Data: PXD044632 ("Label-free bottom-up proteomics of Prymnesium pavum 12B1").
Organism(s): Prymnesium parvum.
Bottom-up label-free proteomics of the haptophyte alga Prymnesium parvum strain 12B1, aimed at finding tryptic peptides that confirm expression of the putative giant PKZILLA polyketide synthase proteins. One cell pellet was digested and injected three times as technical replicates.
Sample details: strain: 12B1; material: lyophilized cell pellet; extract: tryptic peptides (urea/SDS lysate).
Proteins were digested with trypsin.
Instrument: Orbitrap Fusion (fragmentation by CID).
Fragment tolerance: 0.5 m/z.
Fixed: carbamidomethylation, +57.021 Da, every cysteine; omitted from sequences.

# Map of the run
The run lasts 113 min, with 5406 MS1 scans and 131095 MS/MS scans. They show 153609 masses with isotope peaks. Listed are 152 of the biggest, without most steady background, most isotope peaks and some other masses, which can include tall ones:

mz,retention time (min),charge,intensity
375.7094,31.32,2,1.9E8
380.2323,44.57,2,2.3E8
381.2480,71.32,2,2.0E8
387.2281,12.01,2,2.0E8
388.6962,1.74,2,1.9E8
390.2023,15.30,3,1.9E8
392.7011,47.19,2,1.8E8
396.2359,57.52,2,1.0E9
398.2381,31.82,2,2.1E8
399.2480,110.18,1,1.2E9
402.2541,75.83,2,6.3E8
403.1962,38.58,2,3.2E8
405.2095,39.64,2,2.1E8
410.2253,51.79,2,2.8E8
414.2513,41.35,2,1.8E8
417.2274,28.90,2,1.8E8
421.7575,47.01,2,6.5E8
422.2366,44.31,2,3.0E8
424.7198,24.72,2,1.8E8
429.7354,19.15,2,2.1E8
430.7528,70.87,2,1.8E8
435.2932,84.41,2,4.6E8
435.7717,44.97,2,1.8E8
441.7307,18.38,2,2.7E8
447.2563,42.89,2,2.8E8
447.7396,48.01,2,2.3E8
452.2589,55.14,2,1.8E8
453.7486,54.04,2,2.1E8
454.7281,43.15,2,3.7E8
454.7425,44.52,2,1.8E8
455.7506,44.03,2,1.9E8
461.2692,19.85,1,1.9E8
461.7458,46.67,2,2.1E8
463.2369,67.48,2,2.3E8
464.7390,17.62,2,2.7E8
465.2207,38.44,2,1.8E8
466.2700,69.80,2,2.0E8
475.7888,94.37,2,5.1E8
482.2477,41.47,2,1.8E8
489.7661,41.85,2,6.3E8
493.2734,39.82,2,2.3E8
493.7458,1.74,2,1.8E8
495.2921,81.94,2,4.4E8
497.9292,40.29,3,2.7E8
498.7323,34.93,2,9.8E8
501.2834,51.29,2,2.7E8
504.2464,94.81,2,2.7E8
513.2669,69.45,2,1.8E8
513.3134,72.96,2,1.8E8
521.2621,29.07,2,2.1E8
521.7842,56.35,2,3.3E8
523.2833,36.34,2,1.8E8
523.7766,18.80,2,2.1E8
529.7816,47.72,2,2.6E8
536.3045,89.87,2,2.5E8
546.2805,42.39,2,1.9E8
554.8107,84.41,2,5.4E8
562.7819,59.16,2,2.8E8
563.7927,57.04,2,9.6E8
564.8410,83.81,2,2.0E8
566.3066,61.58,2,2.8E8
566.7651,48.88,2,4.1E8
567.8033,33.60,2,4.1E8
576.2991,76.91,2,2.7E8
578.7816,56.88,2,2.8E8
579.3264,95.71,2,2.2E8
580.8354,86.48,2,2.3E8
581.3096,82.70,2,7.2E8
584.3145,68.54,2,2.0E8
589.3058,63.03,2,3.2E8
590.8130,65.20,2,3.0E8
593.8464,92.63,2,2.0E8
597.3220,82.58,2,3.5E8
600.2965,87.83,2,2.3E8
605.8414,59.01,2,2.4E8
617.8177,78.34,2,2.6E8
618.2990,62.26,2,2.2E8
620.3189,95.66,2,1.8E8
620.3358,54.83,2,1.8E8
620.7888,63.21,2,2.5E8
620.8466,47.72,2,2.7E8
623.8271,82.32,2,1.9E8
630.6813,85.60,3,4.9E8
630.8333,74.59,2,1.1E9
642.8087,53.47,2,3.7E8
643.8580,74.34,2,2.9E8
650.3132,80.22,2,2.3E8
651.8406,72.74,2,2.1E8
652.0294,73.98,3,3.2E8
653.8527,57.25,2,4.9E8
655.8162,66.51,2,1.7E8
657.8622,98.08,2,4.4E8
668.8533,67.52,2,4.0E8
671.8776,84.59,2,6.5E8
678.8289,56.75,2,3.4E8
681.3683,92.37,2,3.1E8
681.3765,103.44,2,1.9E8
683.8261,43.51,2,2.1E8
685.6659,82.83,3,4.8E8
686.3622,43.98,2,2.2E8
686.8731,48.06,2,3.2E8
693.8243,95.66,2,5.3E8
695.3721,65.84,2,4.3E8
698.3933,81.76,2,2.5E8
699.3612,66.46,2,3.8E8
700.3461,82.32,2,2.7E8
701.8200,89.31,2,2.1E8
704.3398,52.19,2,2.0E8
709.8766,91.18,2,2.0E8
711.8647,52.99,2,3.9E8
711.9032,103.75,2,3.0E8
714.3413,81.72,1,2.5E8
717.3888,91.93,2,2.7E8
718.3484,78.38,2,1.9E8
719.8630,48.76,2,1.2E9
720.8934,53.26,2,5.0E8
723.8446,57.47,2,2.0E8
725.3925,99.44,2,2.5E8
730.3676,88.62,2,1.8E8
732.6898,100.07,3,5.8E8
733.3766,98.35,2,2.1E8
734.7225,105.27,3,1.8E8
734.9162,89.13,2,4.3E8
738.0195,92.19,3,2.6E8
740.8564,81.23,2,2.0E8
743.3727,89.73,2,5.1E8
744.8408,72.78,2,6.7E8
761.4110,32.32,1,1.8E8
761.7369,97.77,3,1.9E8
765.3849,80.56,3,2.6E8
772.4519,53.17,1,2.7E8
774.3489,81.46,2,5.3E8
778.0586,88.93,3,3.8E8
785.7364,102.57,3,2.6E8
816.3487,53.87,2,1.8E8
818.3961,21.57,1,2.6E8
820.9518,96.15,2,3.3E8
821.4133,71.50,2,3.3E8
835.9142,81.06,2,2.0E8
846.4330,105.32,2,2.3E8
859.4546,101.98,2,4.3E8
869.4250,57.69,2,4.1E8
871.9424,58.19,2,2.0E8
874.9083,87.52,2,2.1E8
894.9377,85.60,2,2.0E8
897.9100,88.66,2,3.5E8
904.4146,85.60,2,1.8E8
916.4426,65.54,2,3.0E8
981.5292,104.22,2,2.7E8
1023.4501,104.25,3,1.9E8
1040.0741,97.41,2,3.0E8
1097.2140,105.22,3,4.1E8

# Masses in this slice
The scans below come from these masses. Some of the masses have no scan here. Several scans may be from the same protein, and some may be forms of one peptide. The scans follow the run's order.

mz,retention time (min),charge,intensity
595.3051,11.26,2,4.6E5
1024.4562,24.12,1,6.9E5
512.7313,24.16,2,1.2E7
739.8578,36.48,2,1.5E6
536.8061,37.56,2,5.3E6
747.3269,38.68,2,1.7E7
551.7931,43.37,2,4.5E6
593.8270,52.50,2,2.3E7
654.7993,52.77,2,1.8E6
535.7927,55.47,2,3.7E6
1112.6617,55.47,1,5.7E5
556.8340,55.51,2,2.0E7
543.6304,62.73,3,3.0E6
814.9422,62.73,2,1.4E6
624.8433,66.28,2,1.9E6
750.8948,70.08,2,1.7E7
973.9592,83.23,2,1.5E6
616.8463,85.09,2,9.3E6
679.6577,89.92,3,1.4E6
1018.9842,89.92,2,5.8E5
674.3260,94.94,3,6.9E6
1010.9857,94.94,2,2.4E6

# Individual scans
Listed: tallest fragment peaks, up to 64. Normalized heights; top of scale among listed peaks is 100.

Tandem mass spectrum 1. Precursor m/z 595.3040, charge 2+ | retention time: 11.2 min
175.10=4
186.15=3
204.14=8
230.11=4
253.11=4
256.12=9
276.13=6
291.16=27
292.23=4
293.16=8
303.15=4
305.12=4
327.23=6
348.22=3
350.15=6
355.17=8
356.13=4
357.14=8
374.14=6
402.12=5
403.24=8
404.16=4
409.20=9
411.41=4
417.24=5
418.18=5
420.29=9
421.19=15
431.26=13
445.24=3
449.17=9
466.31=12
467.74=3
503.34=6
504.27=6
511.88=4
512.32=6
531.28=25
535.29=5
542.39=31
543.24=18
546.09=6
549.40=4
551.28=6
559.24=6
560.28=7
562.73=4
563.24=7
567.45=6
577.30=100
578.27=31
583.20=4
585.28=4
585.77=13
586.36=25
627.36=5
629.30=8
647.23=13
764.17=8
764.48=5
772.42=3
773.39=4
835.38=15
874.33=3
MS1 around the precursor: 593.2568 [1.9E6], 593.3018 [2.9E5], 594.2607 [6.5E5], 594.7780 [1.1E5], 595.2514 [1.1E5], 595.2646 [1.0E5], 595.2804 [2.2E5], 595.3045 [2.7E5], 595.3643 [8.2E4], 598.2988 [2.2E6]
Marked peaks: y1 +R (175.10), y4 +EHA (512.32), y5 +D (627.36), y6 +H (764.17), y7 +A (835.38), b3 +ALA (256.12), b4 +V (355.17), b6 +AH (563.24), a4 (327.23), y7-H2O²⁺ or b5-NH3 (409.20), p-H2O²⁺ (586.36)
Possible identities: {"ALAVAHDEHAR": "99%"}
Source protein: Uncharacterized protein (AB1Y20_019856, A0AB34JWD9)

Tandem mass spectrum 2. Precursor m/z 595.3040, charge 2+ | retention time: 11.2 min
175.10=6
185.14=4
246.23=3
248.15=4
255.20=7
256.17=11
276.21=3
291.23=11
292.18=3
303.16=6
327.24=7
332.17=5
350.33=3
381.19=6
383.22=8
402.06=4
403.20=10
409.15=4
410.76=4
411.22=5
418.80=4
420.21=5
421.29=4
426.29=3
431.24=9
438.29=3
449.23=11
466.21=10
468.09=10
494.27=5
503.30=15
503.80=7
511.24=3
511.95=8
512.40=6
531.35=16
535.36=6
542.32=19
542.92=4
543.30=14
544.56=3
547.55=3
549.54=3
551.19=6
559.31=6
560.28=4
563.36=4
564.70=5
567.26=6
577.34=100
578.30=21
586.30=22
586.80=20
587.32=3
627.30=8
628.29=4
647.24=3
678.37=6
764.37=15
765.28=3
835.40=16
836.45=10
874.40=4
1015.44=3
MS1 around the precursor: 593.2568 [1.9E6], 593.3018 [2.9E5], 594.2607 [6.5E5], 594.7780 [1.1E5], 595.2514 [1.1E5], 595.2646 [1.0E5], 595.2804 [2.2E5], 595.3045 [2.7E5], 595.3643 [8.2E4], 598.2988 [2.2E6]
The same precursor as scan 1 and at about the same time. Shared peaks include scan 1's b3, b6, y1, y4, y5, y6 and y7.
Marked peaks: y1 +R (175.10), y2 +A (246.23), y3 +H (383.22), y4 +E (512.40), y5 +D (627.30), y6 +H (764.37), y7 +A (835.40), y9²⁺ +AV (503.30), b2 +AL (185.14), b3 +A (256.17), b5 +VA (426.29), b6 +H (563.36), b7 +D (678.37), b10 +EHA (1015.44), a4 (327.24), a6 (535.36), p-H2O²⁺ (586.30), y5+i (628.29), y6+i (765.28), y7+i (836.45)
Possible identities: {"ALAVAHDEHAR": "99%"}
Source protein: Uncharacterized protein (AB1Y20_019856, A0AB34JWD9)

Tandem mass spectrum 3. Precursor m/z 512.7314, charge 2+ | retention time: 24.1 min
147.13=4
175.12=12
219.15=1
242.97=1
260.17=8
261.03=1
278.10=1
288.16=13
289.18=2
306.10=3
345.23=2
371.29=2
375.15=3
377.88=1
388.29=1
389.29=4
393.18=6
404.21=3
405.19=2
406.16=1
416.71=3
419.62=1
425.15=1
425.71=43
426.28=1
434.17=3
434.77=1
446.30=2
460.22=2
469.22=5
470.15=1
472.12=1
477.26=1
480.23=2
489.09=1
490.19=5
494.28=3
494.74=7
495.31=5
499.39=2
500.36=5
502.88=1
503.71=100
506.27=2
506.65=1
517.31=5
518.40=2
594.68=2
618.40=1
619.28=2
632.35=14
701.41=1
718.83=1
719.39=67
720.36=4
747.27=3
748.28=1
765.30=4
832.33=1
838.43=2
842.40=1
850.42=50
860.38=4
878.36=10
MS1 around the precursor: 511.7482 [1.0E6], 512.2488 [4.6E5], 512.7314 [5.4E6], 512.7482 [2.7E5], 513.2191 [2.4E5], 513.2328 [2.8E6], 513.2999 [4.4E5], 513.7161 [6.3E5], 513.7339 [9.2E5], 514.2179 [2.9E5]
Marked peaks: y2 +LK (260.17), y3 +E (389.29), y4 +Q (517.31), y5 +D (632.35), y6 +S (719.39), y7 +M (850.42), y7²⁺ (425.71), y8²⁺ +S (469.22), b2 +SS (175.12), b3 +M (306.10), b4 +S (393.18), b7 +DQE (765.30), b8 +L (878.36), y4-NH3 (500.36), b3-H2O (288.16), b4-H2O (375.15), b5-H2O (490.19), b6-NH3 (619.28), b7-H2O (747.27), b8-H2O (860.38), p-H2O²⁺ (503.71), y4+i (518.40), y6+i (720.36)
Possible identities: {"SSMSDQELK": "99%"}
Source protein: Cation/H+ exchanger transmembrane domain-containing protein (AB1Y20_016835, A0AB34ID18)

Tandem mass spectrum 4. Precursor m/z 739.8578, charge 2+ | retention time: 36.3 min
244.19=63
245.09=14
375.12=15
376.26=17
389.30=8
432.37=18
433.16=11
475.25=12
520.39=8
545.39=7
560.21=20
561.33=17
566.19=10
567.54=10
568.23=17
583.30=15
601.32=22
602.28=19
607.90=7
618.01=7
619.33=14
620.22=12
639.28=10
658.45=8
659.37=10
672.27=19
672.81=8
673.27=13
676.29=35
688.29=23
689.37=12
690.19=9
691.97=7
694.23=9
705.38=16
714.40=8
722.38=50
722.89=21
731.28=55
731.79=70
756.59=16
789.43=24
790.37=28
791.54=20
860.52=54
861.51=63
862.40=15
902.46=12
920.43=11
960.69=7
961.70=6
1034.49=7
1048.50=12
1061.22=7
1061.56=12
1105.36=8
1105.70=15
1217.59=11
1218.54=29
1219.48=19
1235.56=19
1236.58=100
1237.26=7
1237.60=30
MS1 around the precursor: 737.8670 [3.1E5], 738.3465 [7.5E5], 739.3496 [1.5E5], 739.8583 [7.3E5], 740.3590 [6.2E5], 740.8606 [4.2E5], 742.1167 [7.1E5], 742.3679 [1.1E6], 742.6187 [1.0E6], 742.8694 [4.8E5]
Marked peaks: y2 +PK (244.19), y3 +M (375.12), y4 +G (432.37), y5 +Q (560.21), y6 +Q (688.29), y7 +T (789.43), y8 +A (860.52), b5 (520.39), b6 +V (619.33), b12 (1235.56), b6-H2O (601.32), b7-H2O (672.27), b9-NH3 (902.46), b12-H2O (1217.59), b12-NH3 (1218.54), p-H2O²⁺ (731.28), p-NH3²⁺ (731.79), y6+i (689.37), b12-NH3+i (1219.48)
Possible identities: {"TTSETVATQQGMPK": "99%"}
Source protein: Cation/H+ exchanger transmembrane domain-containing protein (AB1Y20_016835, A0AB34ID18)

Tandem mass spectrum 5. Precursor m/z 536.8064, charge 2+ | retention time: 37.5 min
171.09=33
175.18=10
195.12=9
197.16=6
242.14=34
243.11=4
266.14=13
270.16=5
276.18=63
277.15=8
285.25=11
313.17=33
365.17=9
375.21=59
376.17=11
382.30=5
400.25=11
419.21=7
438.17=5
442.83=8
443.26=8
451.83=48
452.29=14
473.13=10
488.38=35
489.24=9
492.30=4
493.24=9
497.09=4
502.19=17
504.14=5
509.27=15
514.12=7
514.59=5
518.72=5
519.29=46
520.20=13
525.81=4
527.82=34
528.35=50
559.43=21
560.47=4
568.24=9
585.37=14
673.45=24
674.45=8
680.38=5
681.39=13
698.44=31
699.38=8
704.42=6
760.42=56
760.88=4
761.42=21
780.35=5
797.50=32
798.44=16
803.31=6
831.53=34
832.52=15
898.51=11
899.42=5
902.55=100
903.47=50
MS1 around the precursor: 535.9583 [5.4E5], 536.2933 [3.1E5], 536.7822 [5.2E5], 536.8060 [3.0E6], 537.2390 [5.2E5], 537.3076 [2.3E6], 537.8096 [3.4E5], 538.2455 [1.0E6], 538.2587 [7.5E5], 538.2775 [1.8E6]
Marked peaks: y1 +R (175.18), y2 +T (276.18), y3 +V (375.21), y4 +L (488.38), y5 +A (559.43), y6 +N (673.45), y7 +S (760.42), y8 +A (831.53), y9 +A (902.55), y9²⁺ (451.83), b2 +AV (171.09), b3 +A (242.14), b4 +A (313.17), b5 +S (400.25), b7 +NA (585.37), b8 +L (698.44), b9 +V (797.50), b10 +T (898.51), y9-H2O²⁺ (442.83), y10-H2O²⁺ (492.30), b5-H2O (382.30), b7-NH3 (568.24), b8-H2O (680.38), b8-NH3 (681.39), a4 (285.25), p-H2O²⁺ (527.82), y3+i (376.17), y4+i (489.24), y5+i (560.47), y6+i (674.45), b8+i (699.38), b9+i (798.44), y8+i (832.52), b10+i (899.42), y9+i (903.47)
Possible identities: {"AVAASNALVTR": "99%"}
Source protein: Uncharacterized protein (AB1Y20_019856, A0AB34JWD9)

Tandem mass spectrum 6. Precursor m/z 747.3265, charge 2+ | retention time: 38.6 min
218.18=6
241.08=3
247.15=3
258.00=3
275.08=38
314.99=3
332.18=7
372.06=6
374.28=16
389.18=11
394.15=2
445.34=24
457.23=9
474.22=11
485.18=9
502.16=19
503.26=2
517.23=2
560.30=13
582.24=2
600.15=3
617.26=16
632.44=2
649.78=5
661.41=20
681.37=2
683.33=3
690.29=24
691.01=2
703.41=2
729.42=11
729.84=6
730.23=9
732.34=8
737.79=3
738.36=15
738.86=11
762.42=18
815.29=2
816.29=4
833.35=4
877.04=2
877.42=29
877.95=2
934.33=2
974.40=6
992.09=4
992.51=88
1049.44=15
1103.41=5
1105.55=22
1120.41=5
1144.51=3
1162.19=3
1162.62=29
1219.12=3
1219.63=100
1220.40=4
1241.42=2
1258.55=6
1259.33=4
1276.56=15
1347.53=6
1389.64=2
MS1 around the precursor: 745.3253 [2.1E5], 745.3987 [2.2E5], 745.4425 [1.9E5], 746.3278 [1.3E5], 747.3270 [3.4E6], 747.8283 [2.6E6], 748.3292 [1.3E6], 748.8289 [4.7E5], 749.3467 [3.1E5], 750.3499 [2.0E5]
Marked peaks: y2 +AK (218.18), y4 +GV (374.28), y5 +A (445.34), y6 +D (560.30), y7 +T (661.41), y8 +T (762.42), y9 +D (877.42), y10 +D (992.51), y11 +L (1105.55), y12 +G (1162.62), y13 +G (1219.63), y14²⁺ +C (690.29), b2 +NC (275.08), b3 +G (332.18), b4 +G (389.18), b5 +L (502.16), b6 +D (617.26), b7 +D (732.34), b8 +T (833.35), b9 +T (934.33), b10 +D (1049.44), b11 +A (1120.41), b13 +GV (1276.56), b14 +A (1347.53), y10-H2O (974.40), y12-H2O (1144.51), y14-H2O²⁺ (681.37), b2-NH3 (258.00), b3-NH3 (314.99), b4-NH3 (372.06), b5-NH3 (485.18), b6-NH3 (600.15), b8-H2O (815.29), b8-NH3 (816.29), b11-NH3 (1103.41), b13-H2O (1258.55), a2 (247.15), a5 (474.22), p-H2O²⁺ (738.36), b5+i (503.26)
Possible identities: {"NCGGLDDTTDAGVAK": "99%"}
Source protein: Cation/H+ exchanger transmembrane domain-containing protein (AB1Y20_016835, A0AB34ID18)

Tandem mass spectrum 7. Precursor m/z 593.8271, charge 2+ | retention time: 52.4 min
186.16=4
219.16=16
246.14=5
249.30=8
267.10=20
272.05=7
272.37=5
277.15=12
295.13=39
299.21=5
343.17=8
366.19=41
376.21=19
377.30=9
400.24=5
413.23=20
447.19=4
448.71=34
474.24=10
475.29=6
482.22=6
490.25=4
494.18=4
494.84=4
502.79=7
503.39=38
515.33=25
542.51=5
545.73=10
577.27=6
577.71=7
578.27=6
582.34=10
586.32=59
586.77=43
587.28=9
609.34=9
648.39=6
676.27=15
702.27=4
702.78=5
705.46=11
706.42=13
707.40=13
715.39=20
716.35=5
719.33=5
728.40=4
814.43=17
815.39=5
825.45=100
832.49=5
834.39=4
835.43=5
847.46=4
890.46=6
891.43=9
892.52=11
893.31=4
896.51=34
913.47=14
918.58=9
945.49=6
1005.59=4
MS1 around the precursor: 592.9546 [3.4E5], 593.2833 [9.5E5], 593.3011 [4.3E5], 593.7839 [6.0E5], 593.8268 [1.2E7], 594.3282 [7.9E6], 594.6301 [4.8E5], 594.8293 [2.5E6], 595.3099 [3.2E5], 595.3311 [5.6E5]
Marked peaks: none made
Possible identities: unknown

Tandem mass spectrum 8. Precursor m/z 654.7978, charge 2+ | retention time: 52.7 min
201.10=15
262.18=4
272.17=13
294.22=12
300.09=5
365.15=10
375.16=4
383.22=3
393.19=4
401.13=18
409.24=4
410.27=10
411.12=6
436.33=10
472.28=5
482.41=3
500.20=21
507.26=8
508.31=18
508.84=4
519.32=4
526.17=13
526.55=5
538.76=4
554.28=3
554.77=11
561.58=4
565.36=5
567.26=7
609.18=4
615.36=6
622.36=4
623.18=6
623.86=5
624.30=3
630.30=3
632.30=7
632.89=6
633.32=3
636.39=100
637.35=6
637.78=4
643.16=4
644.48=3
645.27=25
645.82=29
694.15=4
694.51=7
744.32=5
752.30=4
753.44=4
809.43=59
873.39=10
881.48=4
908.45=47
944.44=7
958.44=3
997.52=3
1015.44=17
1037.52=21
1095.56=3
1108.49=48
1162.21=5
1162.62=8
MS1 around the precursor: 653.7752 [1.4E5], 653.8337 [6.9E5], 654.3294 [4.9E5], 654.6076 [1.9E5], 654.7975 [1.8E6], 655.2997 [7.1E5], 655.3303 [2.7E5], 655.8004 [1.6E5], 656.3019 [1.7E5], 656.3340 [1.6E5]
Marked peaks: y2 +FK (294.22), y3 +A (365.15), y4 +A (436.33), y5 +E (565.36), y6 +E (694.51), y7 +D (809.43), y8 +V (908.45), y9 +E (1037.52), y9²⁺ (519.32), y10 +A (1108.49), y10²⁺ (554.77), b2 +AE (201.10), b3 +A (272.17), b4 +E (401.13), b5 +V (500.20), b6 +D (615.36), b7 +E (744.32), b8 +E (873.39), b9 +A (944.44), b10 +A (1015.44), b11 +F (1162.62), b4-H2O (383.22), b5-H2O (482.41), b10-H2O (997.52), a5 (472.28), p-H2O²⁺ (645.82)
Possible identities: {"AEAEVDEEAAFK": "99%"}
Source protein: Cation/H+ exchanger transmembrane domain-containing protein (AB1Y20_016835, A0AB34ID18)

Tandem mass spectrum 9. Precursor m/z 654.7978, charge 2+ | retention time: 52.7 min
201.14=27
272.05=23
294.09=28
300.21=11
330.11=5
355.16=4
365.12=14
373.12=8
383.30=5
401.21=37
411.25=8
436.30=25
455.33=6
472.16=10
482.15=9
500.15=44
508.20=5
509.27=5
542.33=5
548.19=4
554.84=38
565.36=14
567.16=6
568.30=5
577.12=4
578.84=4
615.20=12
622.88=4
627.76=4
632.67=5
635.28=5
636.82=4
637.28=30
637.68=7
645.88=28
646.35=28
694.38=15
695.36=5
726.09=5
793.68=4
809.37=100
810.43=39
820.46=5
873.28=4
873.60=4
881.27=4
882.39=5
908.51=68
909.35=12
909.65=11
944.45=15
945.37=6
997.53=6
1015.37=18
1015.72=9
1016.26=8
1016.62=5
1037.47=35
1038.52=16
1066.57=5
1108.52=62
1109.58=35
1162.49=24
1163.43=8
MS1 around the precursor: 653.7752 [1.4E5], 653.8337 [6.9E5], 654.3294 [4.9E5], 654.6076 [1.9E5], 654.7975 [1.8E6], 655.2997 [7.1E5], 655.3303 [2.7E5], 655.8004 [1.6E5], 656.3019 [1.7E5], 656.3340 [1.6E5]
Same precursor as scan 8 and at about the same time. Shared peaks include that scan's y4, y5, y6, y7, y8, y9, y10 and y10²⁺.
Marked peaks: y2 +FK (294.09), y3 +A (365.12), y4 +A (436.30), y5 +E (565.36), y6 +E (694.38), y7 +D (809.37), y8 +V (908.51), y9 +E (1037.47), y10 +A (1108.52), y10²⁺ (554.84), b2 +AE (201.14), b3 +A (272.05), b4 +E (401.21), b5 +V (500.15), b6 +D (615.20), b8 +EE (873.28), b9 +A (944.45), b10 +A (1015.37), b11 +F (1162.49), y5-NH3 (548.19), b4-H2O (383.30), b5-H2O (482.15), b10-H2O (997.53), a4 (373.12), a5 (472.16), p-H2O²⁺ (645.88), y6+i (695.36), y7+i (810.43), y8+i (909.35), b9+i (945.37), y9+i (1038.52), y10+i (1109.58), b11+i (1163.43)
Possible identities: {"AEAEVDEEAAFK": "99%"}
Source protein: Cation/H+ exchanger transmembrane domain-containing protein (AB1Y20_016835, A0AB34ID18)

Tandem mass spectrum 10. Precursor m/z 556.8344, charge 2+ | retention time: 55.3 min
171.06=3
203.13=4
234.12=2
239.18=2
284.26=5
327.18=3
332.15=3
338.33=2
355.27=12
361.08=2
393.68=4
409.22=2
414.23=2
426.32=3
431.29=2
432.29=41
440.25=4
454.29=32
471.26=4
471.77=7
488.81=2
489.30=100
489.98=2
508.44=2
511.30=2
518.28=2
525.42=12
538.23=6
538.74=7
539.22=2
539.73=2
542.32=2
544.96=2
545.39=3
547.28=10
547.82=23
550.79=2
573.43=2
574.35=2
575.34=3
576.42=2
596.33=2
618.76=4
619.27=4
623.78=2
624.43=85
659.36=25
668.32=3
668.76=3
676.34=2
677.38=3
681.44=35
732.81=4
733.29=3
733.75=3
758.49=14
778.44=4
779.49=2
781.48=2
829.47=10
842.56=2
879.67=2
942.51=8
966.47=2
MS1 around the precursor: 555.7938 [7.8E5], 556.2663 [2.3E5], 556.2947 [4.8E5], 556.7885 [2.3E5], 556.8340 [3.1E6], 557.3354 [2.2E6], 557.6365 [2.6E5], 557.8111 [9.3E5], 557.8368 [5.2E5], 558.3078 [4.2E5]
Marked peaks: y2 +SK (234.12), y4 +PT (432.29), y5 +G (489.30), y7 +VA (659.36), y8 +V (758.49), y9 +A (829.47), y10 +L (942.51), y10²⁺ (471.77), b2 +AV (171.06), b3 +L (284.26), b4 +A (355.27), b5 +V (454.29), b7 +VA (624.43), b8 +G (681.44), b9 +P (778.44), b10 +T (879.67), b11 +S (966.47), y4-H2O (414.23), y5-H2O (471.26), y6-H2O (542.32), a4 (327.18), a5 (426.32), a6 (525.42), p-H2O²⁺ (547.82), b9+i (779.49)
Possible identities: {"AVLAVVAGPTSK": "98%"}
Source protein: Cation/H+ exchanger transmembrane domain-containing protein (AB1Y20_016835, A0AB34ID18)

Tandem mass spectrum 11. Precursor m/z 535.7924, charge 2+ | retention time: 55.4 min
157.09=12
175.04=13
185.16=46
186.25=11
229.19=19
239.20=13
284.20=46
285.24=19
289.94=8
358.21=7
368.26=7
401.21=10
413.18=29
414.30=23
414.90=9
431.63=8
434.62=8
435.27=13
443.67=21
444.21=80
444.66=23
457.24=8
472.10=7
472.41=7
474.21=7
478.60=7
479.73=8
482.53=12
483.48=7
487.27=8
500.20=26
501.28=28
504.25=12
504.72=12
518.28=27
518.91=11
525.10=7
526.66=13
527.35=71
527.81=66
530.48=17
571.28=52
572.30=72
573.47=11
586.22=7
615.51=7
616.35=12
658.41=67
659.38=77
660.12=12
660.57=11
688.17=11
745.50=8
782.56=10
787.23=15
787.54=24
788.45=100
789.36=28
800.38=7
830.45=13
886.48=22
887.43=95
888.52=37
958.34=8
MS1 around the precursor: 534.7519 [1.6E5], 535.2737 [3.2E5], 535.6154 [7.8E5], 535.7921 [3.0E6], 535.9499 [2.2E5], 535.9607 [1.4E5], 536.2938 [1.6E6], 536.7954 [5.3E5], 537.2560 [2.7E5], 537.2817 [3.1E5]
Marked peaks: y1 +R (175.04), y4 +ALD (474.21), y5 +P (571.28), y6 +S (658.41), y7 +E (787.54), y8 +V (886.48), y8²⁺ (444.21), y9²⁺ +A (479.73), b2 +LA (185.16), b3 +V (284.20), b4 +E (413.18), b5 +S (500.20), y4-NH3 (457.24), y1-H2O or a2 (157.09), p-H2O²⁺ (526.66)
Possible identities: {"LAVESPALDR": "99%"}
Source protein: Transmembrane protein (AB1Y20_016495, A0AB34ICJ6)

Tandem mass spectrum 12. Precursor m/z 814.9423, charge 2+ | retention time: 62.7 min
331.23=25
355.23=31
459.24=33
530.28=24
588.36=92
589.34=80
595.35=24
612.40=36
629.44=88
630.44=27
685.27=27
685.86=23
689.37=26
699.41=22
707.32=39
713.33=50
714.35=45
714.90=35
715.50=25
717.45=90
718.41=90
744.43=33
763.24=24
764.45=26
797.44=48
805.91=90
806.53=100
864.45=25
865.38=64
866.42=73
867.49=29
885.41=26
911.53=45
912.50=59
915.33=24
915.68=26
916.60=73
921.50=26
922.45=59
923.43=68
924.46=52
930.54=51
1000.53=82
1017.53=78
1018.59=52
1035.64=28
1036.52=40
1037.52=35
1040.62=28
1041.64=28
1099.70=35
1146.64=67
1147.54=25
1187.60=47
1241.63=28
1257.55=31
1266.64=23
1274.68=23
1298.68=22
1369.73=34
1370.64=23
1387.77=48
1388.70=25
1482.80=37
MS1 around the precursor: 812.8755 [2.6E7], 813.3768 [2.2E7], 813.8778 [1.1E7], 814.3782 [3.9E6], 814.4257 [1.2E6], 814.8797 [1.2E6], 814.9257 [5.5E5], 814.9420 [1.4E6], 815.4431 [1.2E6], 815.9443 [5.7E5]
Marked peaks: y3 +AIK (331.23), y4 +Q (459.24), y5 +A (530.28), y6 +V (629.44), y7 +D (744.43), y9 +GE (930.54), y10 +S (1017.53), y11 +E (1146.64), y12 +Q (1274.68), y13 +L (1387.77), b3 +KLL (355.23), b5 +QE (612.40), b6 +S (699.41), b8 +GE (885.41), b9 +D (1000.53), b10 +V (1099.70), b12 +AQ (1298.68), b13 +A (1369.73), b14 +I (1482.80), b5-NH3 (595.35), p-H2O²⁺ (805.91), y6+i (630.44), y10+i (1018.59), y11+i (1147.54), b13+i (1370.64), y13+i (1388.70)
Possible identities: {"KLLQESGEDVAQAIK": "99%"}
Source protein: Cation/H+ exchanger transmembrane domain-containing protein (AB1Y20_016835, A0AB34ID18)

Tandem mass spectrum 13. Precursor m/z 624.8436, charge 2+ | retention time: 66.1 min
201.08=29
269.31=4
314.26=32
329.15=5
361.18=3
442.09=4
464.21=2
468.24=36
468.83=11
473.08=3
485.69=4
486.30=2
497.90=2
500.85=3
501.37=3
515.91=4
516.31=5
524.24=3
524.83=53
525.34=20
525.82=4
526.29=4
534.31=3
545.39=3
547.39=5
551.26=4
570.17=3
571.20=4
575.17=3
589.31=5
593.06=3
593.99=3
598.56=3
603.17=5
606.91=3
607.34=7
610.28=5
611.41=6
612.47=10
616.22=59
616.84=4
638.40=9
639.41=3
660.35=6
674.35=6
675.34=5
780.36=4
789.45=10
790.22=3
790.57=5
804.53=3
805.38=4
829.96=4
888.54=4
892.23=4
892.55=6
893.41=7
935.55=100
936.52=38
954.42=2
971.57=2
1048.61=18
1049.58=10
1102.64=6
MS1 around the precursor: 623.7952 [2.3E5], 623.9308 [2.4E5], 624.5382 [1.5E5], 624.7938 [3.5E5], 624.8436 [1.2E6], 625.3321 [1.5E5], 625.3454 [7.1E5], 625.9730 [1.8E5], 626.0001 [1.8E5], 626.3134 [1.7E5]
Marked peaks: y4 (464.21), y5 +S (551.26), y6 +S (638.40), y9 +PSL (935.55), y9²⁺ (468.24), y10 +L (1048.61), y10²⁺ (524.83), b2 +TV (201.08), b3 +L (314.26), b6 +PSL (611.41), b11 (1102.64), y5-NH3 (534.31), p-H2O²⁺ (616.22), y6+i (639.41), y9+i (936.52), y10+i (1049.58)
Possible identities: {"TVLPSLSSM[+15.9949]AVK": "99%"}
Source protein: Cation/H+ exchanger transmembrane domain-containing protein (AB1Y20_016835, A0AB34ID18)

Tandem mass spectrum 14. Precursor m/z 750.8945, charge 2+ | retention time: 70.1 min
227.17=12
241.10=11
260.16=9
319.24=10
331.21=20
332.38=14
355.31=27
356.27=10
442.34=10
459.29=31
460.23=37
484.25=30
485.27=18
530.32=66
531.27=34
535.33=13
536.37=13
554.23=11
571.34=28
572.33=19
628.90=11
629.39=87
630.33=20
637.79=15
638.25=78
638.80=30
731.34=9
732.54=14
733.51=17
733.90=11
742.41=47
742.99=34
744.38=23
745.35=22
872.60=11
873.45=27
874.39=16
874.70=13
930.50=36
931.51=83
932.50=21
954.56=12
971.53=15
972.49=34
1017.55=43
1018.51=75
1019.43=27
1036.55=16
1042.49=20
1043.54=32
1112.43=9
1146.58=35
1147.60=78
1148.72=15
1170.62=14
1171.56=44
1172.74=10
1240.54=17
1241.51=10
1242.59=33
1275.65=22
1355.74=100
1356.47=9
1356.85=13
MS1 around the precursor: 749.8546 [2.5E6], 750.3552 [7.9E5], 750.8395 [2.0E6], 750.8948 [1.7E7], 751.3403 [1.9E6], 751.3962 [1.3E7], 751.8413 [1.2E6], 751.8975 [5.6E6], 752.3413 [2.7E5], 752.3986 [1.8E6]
Relative to scan 12, this peptide measures about 128.10 Da lighter. The peaks in common include that scan's y3, y4, y5, y6, y7, y9, y10 and y11. Shifted by that mass: scan 12's b3 to 227.17 (b2 here), b5 to 484.25 (b4 here), b6 to 571.34 (b5 here), b10 to 971.53 (b9 here), b12 to 1170.62 (b11 here).
Marked peaks: y2 +IK (260.16), y3 +A (331.21), y4 +Q (459.29), y5 +A (530.32), y6 +V (629.39), y7 +D (744.38), y8 +E (873.45), y9 +G (930.50), y10 +S (1017.55), y11 +E (1146.58), y12²⁺ +Q (638.25), b2 +LL (227.17), b3 +Q (355.31), b4 +E (484.25), b5 +S (571.34), b9 (971.53), b10 +A (1042.49), b11 +Q (1170.62), y4-NH3 (442.34), b5-NH3 (554.23), y6+i (630.33), y8+i (874.39)
Possible identities: {"LLQESGEDVAQAIK": "99%"}
Source protein: Cation/H+ exchanger transmembrane domain-containing protein (AB1Y20_016835, A0AB34ID18)

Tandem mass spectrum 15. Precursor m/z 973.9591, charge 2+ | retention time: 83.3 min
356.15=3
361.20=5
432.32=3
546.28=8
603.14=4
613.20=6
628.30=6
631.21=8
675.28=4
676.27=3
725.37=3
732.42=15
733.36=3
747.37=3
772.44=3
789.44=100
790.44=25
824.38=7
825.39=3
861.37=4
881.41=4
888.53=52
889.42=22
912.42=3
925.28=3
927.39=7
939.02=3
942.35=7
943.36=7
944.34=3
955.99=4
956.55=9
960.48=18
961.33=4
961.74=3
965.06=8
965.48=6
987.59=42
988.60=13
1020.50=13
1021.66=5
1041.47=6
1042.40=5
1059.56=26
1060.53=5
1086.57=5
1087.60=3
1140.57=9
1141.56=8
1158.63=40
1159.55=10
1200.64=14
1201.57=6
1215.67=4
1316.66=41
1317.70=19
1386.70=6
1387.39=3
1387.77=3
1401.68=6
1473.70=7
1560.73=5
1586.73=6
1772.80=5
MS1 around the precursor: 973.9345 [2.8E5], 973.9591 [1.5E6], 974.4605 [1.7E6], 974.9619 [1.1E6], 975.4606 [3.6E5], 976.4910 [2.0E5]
Marked peaks: y2 +WR (361.20), y3 +A (432.32), y4 +N (546.28), y5 +E (675.28), y6 +G (732.42), y7 +G (789.44), y8 +V (888.53), y9 +V (987.59), y10 +V (1086.57), y11 +N (1200.64), y13 +GE (1386.70), y14 +S (1473.70), y15 +S (1560.73), y16²⁺ +S (824.38), b8 (747.37), b9 +N (861.37), b10 +V (960.48), b11 +V (1059.56), b12 +V (1158.63), b13 +G (1215.67), b15 +GE (1401.68), b17 +NA (1586.73), b18 +W (1772.80), y7-NH3 (772.44), b11-H2O (1041.47), b12-H2O (1140.57), p-H2O²⁺ (965.06), y6+i (733.36), y7+i (790.44), y8+i (889.42), b10+i (961.33), y9+i (988.60), b11+i (1060.53), y10+i (1087.60), b12+i (1159.55), y11+i (1201.57)
Possible identities: {"ADLSSSGENVVVGGENAWR": "99%"}
Source protein: Uncharacterized protein (AB1Y20_007039, A0AB34J015)

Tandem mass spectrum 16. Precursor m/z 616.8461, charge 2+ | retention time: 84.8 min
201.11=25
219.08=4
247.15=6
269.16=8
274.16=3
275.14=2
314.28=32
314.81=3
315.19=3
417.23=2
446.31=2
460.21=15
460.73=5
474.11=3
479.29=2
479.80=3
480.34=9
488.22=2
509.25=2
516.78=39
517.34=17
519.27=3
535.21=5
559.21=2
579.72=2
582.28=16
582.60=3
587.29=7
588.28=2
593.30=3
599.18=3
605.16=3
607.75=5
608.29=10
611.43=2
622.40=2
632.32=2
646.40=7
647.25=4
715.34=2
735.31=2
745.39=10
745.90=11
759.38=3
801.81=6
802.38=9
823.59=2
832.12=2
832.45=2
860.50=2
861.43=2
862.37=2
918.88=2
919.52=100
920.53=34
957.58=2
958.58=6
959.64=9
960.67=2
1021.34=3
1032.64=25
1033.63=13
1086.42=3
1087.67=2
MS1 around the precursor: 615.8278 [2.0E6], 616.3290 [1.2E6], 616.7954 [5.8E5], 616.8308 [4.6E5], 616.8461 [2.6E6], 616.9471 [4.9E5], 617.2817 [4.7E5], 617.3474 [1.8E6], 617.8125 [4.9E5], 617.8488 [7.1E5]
Compared with scan 13, this peptide measures about 16.00 Da lighter. The peaks in common include scan 13's b2, b3 and b6. Shifted by that mass, divided by the ion's charge: scan 13's y5 to 535.21, y9 to 919.52, y9²⁺ to 460.21, y10 to 1032.64, y10²⁺ to 516.78.
Marked peaks: y5 (535.21), y7 +LS (735.31), y9 +PS (919.52), y9²⁺ (460.21), y10 +L (1032.64), y10²⁺ (516.78), b2 +TV (201.11), b3 +L (314.28), b6 +PSL (611.43), b5-H2O (480.34), b6-H2O (593.30), a10 (959.64), y9+i (920.53), y10+i (1033.63)
Possible identities: {"TVLPSLSSMAVK": "99%"}
Source protein: Cation/H+ exchanger transmembrane domain-containing protein (AB1Y20_016835, A0AB34ID18)

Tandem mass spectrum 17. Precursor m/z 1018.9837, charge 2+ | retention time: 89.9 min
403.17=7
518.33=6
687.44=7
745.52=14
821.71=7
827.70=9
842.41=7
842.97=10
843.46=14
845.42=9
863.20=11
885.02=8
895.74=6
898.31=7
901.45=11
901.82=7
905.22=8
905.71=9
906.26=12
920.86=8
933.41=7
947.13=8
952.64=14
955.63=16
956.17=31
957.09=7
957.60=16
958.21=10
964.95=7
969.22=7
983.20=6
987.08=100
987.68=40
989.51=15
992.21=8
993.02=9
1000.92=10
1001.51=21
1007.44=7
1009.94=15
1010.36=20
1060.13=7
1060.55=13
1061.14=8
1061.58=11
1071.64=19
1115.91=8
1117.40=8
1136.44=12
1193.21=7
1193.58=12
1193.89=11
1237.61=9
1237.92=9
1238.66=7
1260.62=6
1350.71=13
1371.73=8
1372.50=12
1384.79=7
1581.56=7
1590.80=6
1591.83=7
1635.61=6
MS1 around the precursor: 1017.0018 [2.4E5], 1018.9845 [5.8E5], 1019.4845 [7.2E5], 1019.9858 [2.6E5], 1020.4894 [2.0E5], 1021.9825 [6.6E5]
Marked peaks: y3 +EVR (403.17), y4 +D (518.33), y6 +KV (745.52), y8 +ED (989.51), y9 +M[+15.9949] (1136.44), y10 +T (1237.61), y11 +L (1350.71), y15²⁺ (905.22), b6 (687.44), b8 +LT (901.45), y7-H2O (842.41), y7-NH3 (843.46), y13-H2O (1590.80), y13-NH3 (1591.83), y16-H2O²⁺ (952.64), p-H2O²⁺ (1009.94)
Possible identities: {"DISLEELTM[+15.9949]EDKVDEVR": "99%"}
Source protein: Cation/H+ exchanger transmembrane domain-containing protein (AB1Y20_016835, A0AB34ID18)

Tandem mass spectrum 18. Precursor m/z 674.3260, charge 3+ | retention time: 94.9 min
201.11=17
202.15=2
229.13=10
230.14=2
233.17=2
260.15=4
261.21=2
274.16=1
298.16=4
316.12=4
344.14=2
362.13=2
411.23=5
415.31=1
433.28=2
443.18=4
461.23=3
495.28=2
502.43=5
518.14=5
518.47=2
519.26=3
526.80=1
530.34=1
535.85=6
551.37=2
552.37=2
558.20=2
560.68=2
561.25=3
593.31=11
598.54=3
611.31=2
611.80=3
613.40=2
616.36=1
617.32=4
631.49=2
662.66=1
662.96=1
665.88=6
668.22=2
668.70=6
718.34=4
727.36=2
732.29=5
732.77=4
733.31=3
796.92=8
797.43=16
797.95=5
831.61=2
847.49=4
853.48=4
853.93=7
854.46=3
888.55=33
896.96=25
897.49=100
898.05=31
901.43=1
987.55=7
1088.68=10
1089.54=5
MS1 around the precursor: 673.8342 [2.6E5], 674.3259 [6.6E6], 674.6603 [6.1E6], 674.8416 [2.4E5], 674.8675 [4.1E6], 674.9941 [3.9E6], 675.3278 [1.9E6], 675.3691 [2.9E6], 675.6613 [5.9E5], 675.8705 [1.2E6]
Marked peaks: y4 (518.14), y5 +V (617.32), y9²⁺ (560.68), y10²⁺ +T (611.31), y12²⁺ +EL (732.29), y13²⁺ +E (796.92), y14²⁺ +L (853.48), y15²⁺ +S (896.96), b2 +DI (229.13), b3 +S (316.12), y6-H2O (727.36), b3-H2O (298.16), b4-H2O (411.23), a2 (201.11)
Possible identities: {"DISLEELTMEDKVDEVR": "99%"}
Source protein: Cation/H+ exchanger transmembrane domain-containing protein (AB1Y20_016835, A0AB34ID18)

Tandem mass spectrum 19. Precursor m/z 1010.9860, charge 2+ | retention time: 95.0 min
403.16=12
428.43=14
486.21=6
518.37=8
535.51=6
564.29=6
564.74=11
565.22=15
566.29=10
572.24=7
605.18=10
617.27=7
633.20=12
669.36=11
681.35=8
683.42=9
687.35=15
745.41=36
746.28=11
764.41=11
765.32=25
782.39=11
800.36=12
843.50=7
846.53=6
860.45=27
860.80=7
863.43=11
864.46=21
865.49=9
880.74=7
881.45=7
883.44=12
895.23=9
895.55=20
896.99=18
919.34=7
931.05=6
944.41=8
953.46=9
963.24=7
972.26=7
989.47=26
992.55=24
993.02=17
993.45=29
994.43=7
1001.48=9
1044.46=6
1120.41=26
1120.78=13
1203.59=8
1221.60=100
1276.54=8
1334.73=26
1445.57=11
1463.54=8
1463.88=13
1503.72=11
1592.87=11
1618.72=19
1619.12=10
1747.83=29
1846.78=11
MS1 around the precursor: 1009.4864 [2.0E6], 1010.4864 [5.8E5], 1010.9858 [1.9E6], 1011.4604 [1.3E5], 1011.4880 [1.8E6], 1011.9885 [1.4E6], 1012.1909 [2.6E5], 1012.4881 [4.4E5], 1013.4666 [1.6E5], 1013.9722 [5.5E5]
Same neutral mass as scan 18, at another charge and at about the same time. Shared peaks include that scan's y4, y5 and y15²⁺.
Marked peaks: y3 +EVR (403.16), y4 +D (518.37), y5 +V (617.27), y6 +K (745.41), y7 +D (860.45), y8 +E (989.47), y9 +M (1120.41), y10 +T (1221.60), y11 +L (1334.73), y13 +EE (1592.87), y15²⁺ +SL (896.99), y16²⁺ +I (953.46), b6 (687.35), b7 +L (800.36), b11 (1276.54), b13 +KV (1503.72), b14 +D (1618.72), b15 +E (1747.83), b16 +V (1846.78), y7-NH3 (843.50), y8-H2O²⁺ (486.21), y10-H2O (1203.59), y16-H2O²⁺ (944.41), b6-H2O (669.36), b7-H2O (782.39), b8-H2O (883.44), y6+i (746.28)
Possible identities: {"DISLEELTMEDKVDEVR": "99%"}
Source protein: Cation/H+ exchanger transmembrane domain-containing protein (AB1Y20_016835, A0AB34ID18)

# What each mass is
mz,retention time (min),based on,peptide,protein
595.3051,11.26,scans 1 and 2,ALAVAHDEHAR,Uncharacterized protein (A0AB34JWD9)
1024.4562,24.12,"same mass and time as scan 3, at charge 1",SSMSDQELK,Cation/H+ exchanger transmembrane domain-containing protein (A0AB34ID18)
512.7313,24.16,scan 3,SSMSDQELK,Cation/H+ exchanger transmembrane domain-containing protein (A0AB34ID18)
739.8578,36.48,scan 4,TTSETVATQQGMPK,Cation/H+ exchanger transmembrane domain-containing protein (A0AB34ID18)
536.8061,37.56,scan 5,AVAASNALVTR,Uncharacterized protein (A0AB34JWD9)
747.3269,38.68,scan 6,NCGGLDDTTDAGVAK,Cation/H+ exchanger transmembrane domain-containing protein (A0AB34ID18)
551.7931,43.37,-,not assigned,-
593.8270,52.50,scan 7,not assigned,-
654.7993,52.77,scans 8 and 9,AEAEVDEEAAFK,Cation/H+ exchanger transmembrane domain-containing protein (A0AB34ID18)
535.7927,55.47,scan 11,LAVESPALDR,Transmembrane protein (A0AB34ICJ6)
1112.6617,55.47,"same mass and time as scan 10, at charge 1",AVLAVVAGPTSK,Cation/H+ exchanger transmembrane domain-containing protein (A0AB34ID18)
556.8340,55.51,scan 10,AVLAVVAGPTSK,Cation/H+ exchanger transmembrane domain-containing protein (A0AB34ID18)
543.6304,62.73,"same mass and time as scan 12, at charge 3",KLLQESGEDVAQAIK,Cation/H+ exchanger transmembrane domain-containing protein (A0AB34ID18)
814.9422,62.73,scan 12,KLLQESGEDVAQAIK,Cation/H+ exchanger transmembrane domain-containing protein (A0AB34ID18)
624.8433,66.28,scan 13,TVLPSLSSM[+15.9949]AVK,Cation/H+ exchanger transmembrane domain-containing protein (A0AB34ID18)
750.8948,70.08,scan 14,LLQESGEDVAQAIK,Cation/H+ exchanger transmembrane domain-containing protein (A0AB34ID18)
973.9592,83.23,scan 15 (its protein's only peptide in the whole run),ADLSSSGENVVVGGENAWR,Uncharacterized protein (A0AB34J015) (rests on one peptide)
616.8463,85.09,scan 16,TVLPSLSSMAVK,Cation/H+ exchanger transmembrane domain-containing protein (A0AB34ID18)
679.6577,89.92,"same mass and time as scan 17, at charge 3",DISLEELTM[+15.9949]EDKVDEVR,Cation/H+ exchanger transmembrane domain-containing protein (A0AB34ID18)
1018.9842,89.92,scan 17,DISLEELTM[+15.9949]EDKVDEVR,Cation/H+ exchanger transmembrane domain-containing protein (A0AB34ID18)
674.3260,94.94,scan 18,DISLEELTMEDKVDEVR,Cation/H+ exchanger transmembrane domain-containing protein (A0AB34ID18)
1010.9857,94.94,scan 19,DISLEELTMEDKVDEVR,Cation/H+ exchanger transmembrane domain-containing protein (A0AB34ID18)

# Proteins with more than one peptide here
- Scans 1, 2 and 5: 2 peptides of Uncharacterized protein (AB1Y20_019856, A0AB34JWD9). These scans cover residues 78-88 and 131-141 of its 215 residues.
- Scans 3, 4, 6, 8, 9, 10, 12, 13, 14, 16, 17, 18 and 19: 9 peptides of Cation/H+ exchanger transmembrane domain-containing protein (AB1Y20_016835, A0AB34ID18). These scans cover residues 54-65, 414-427, 462-476, 596-607, 611-619 and 624-667 of its 675 residues.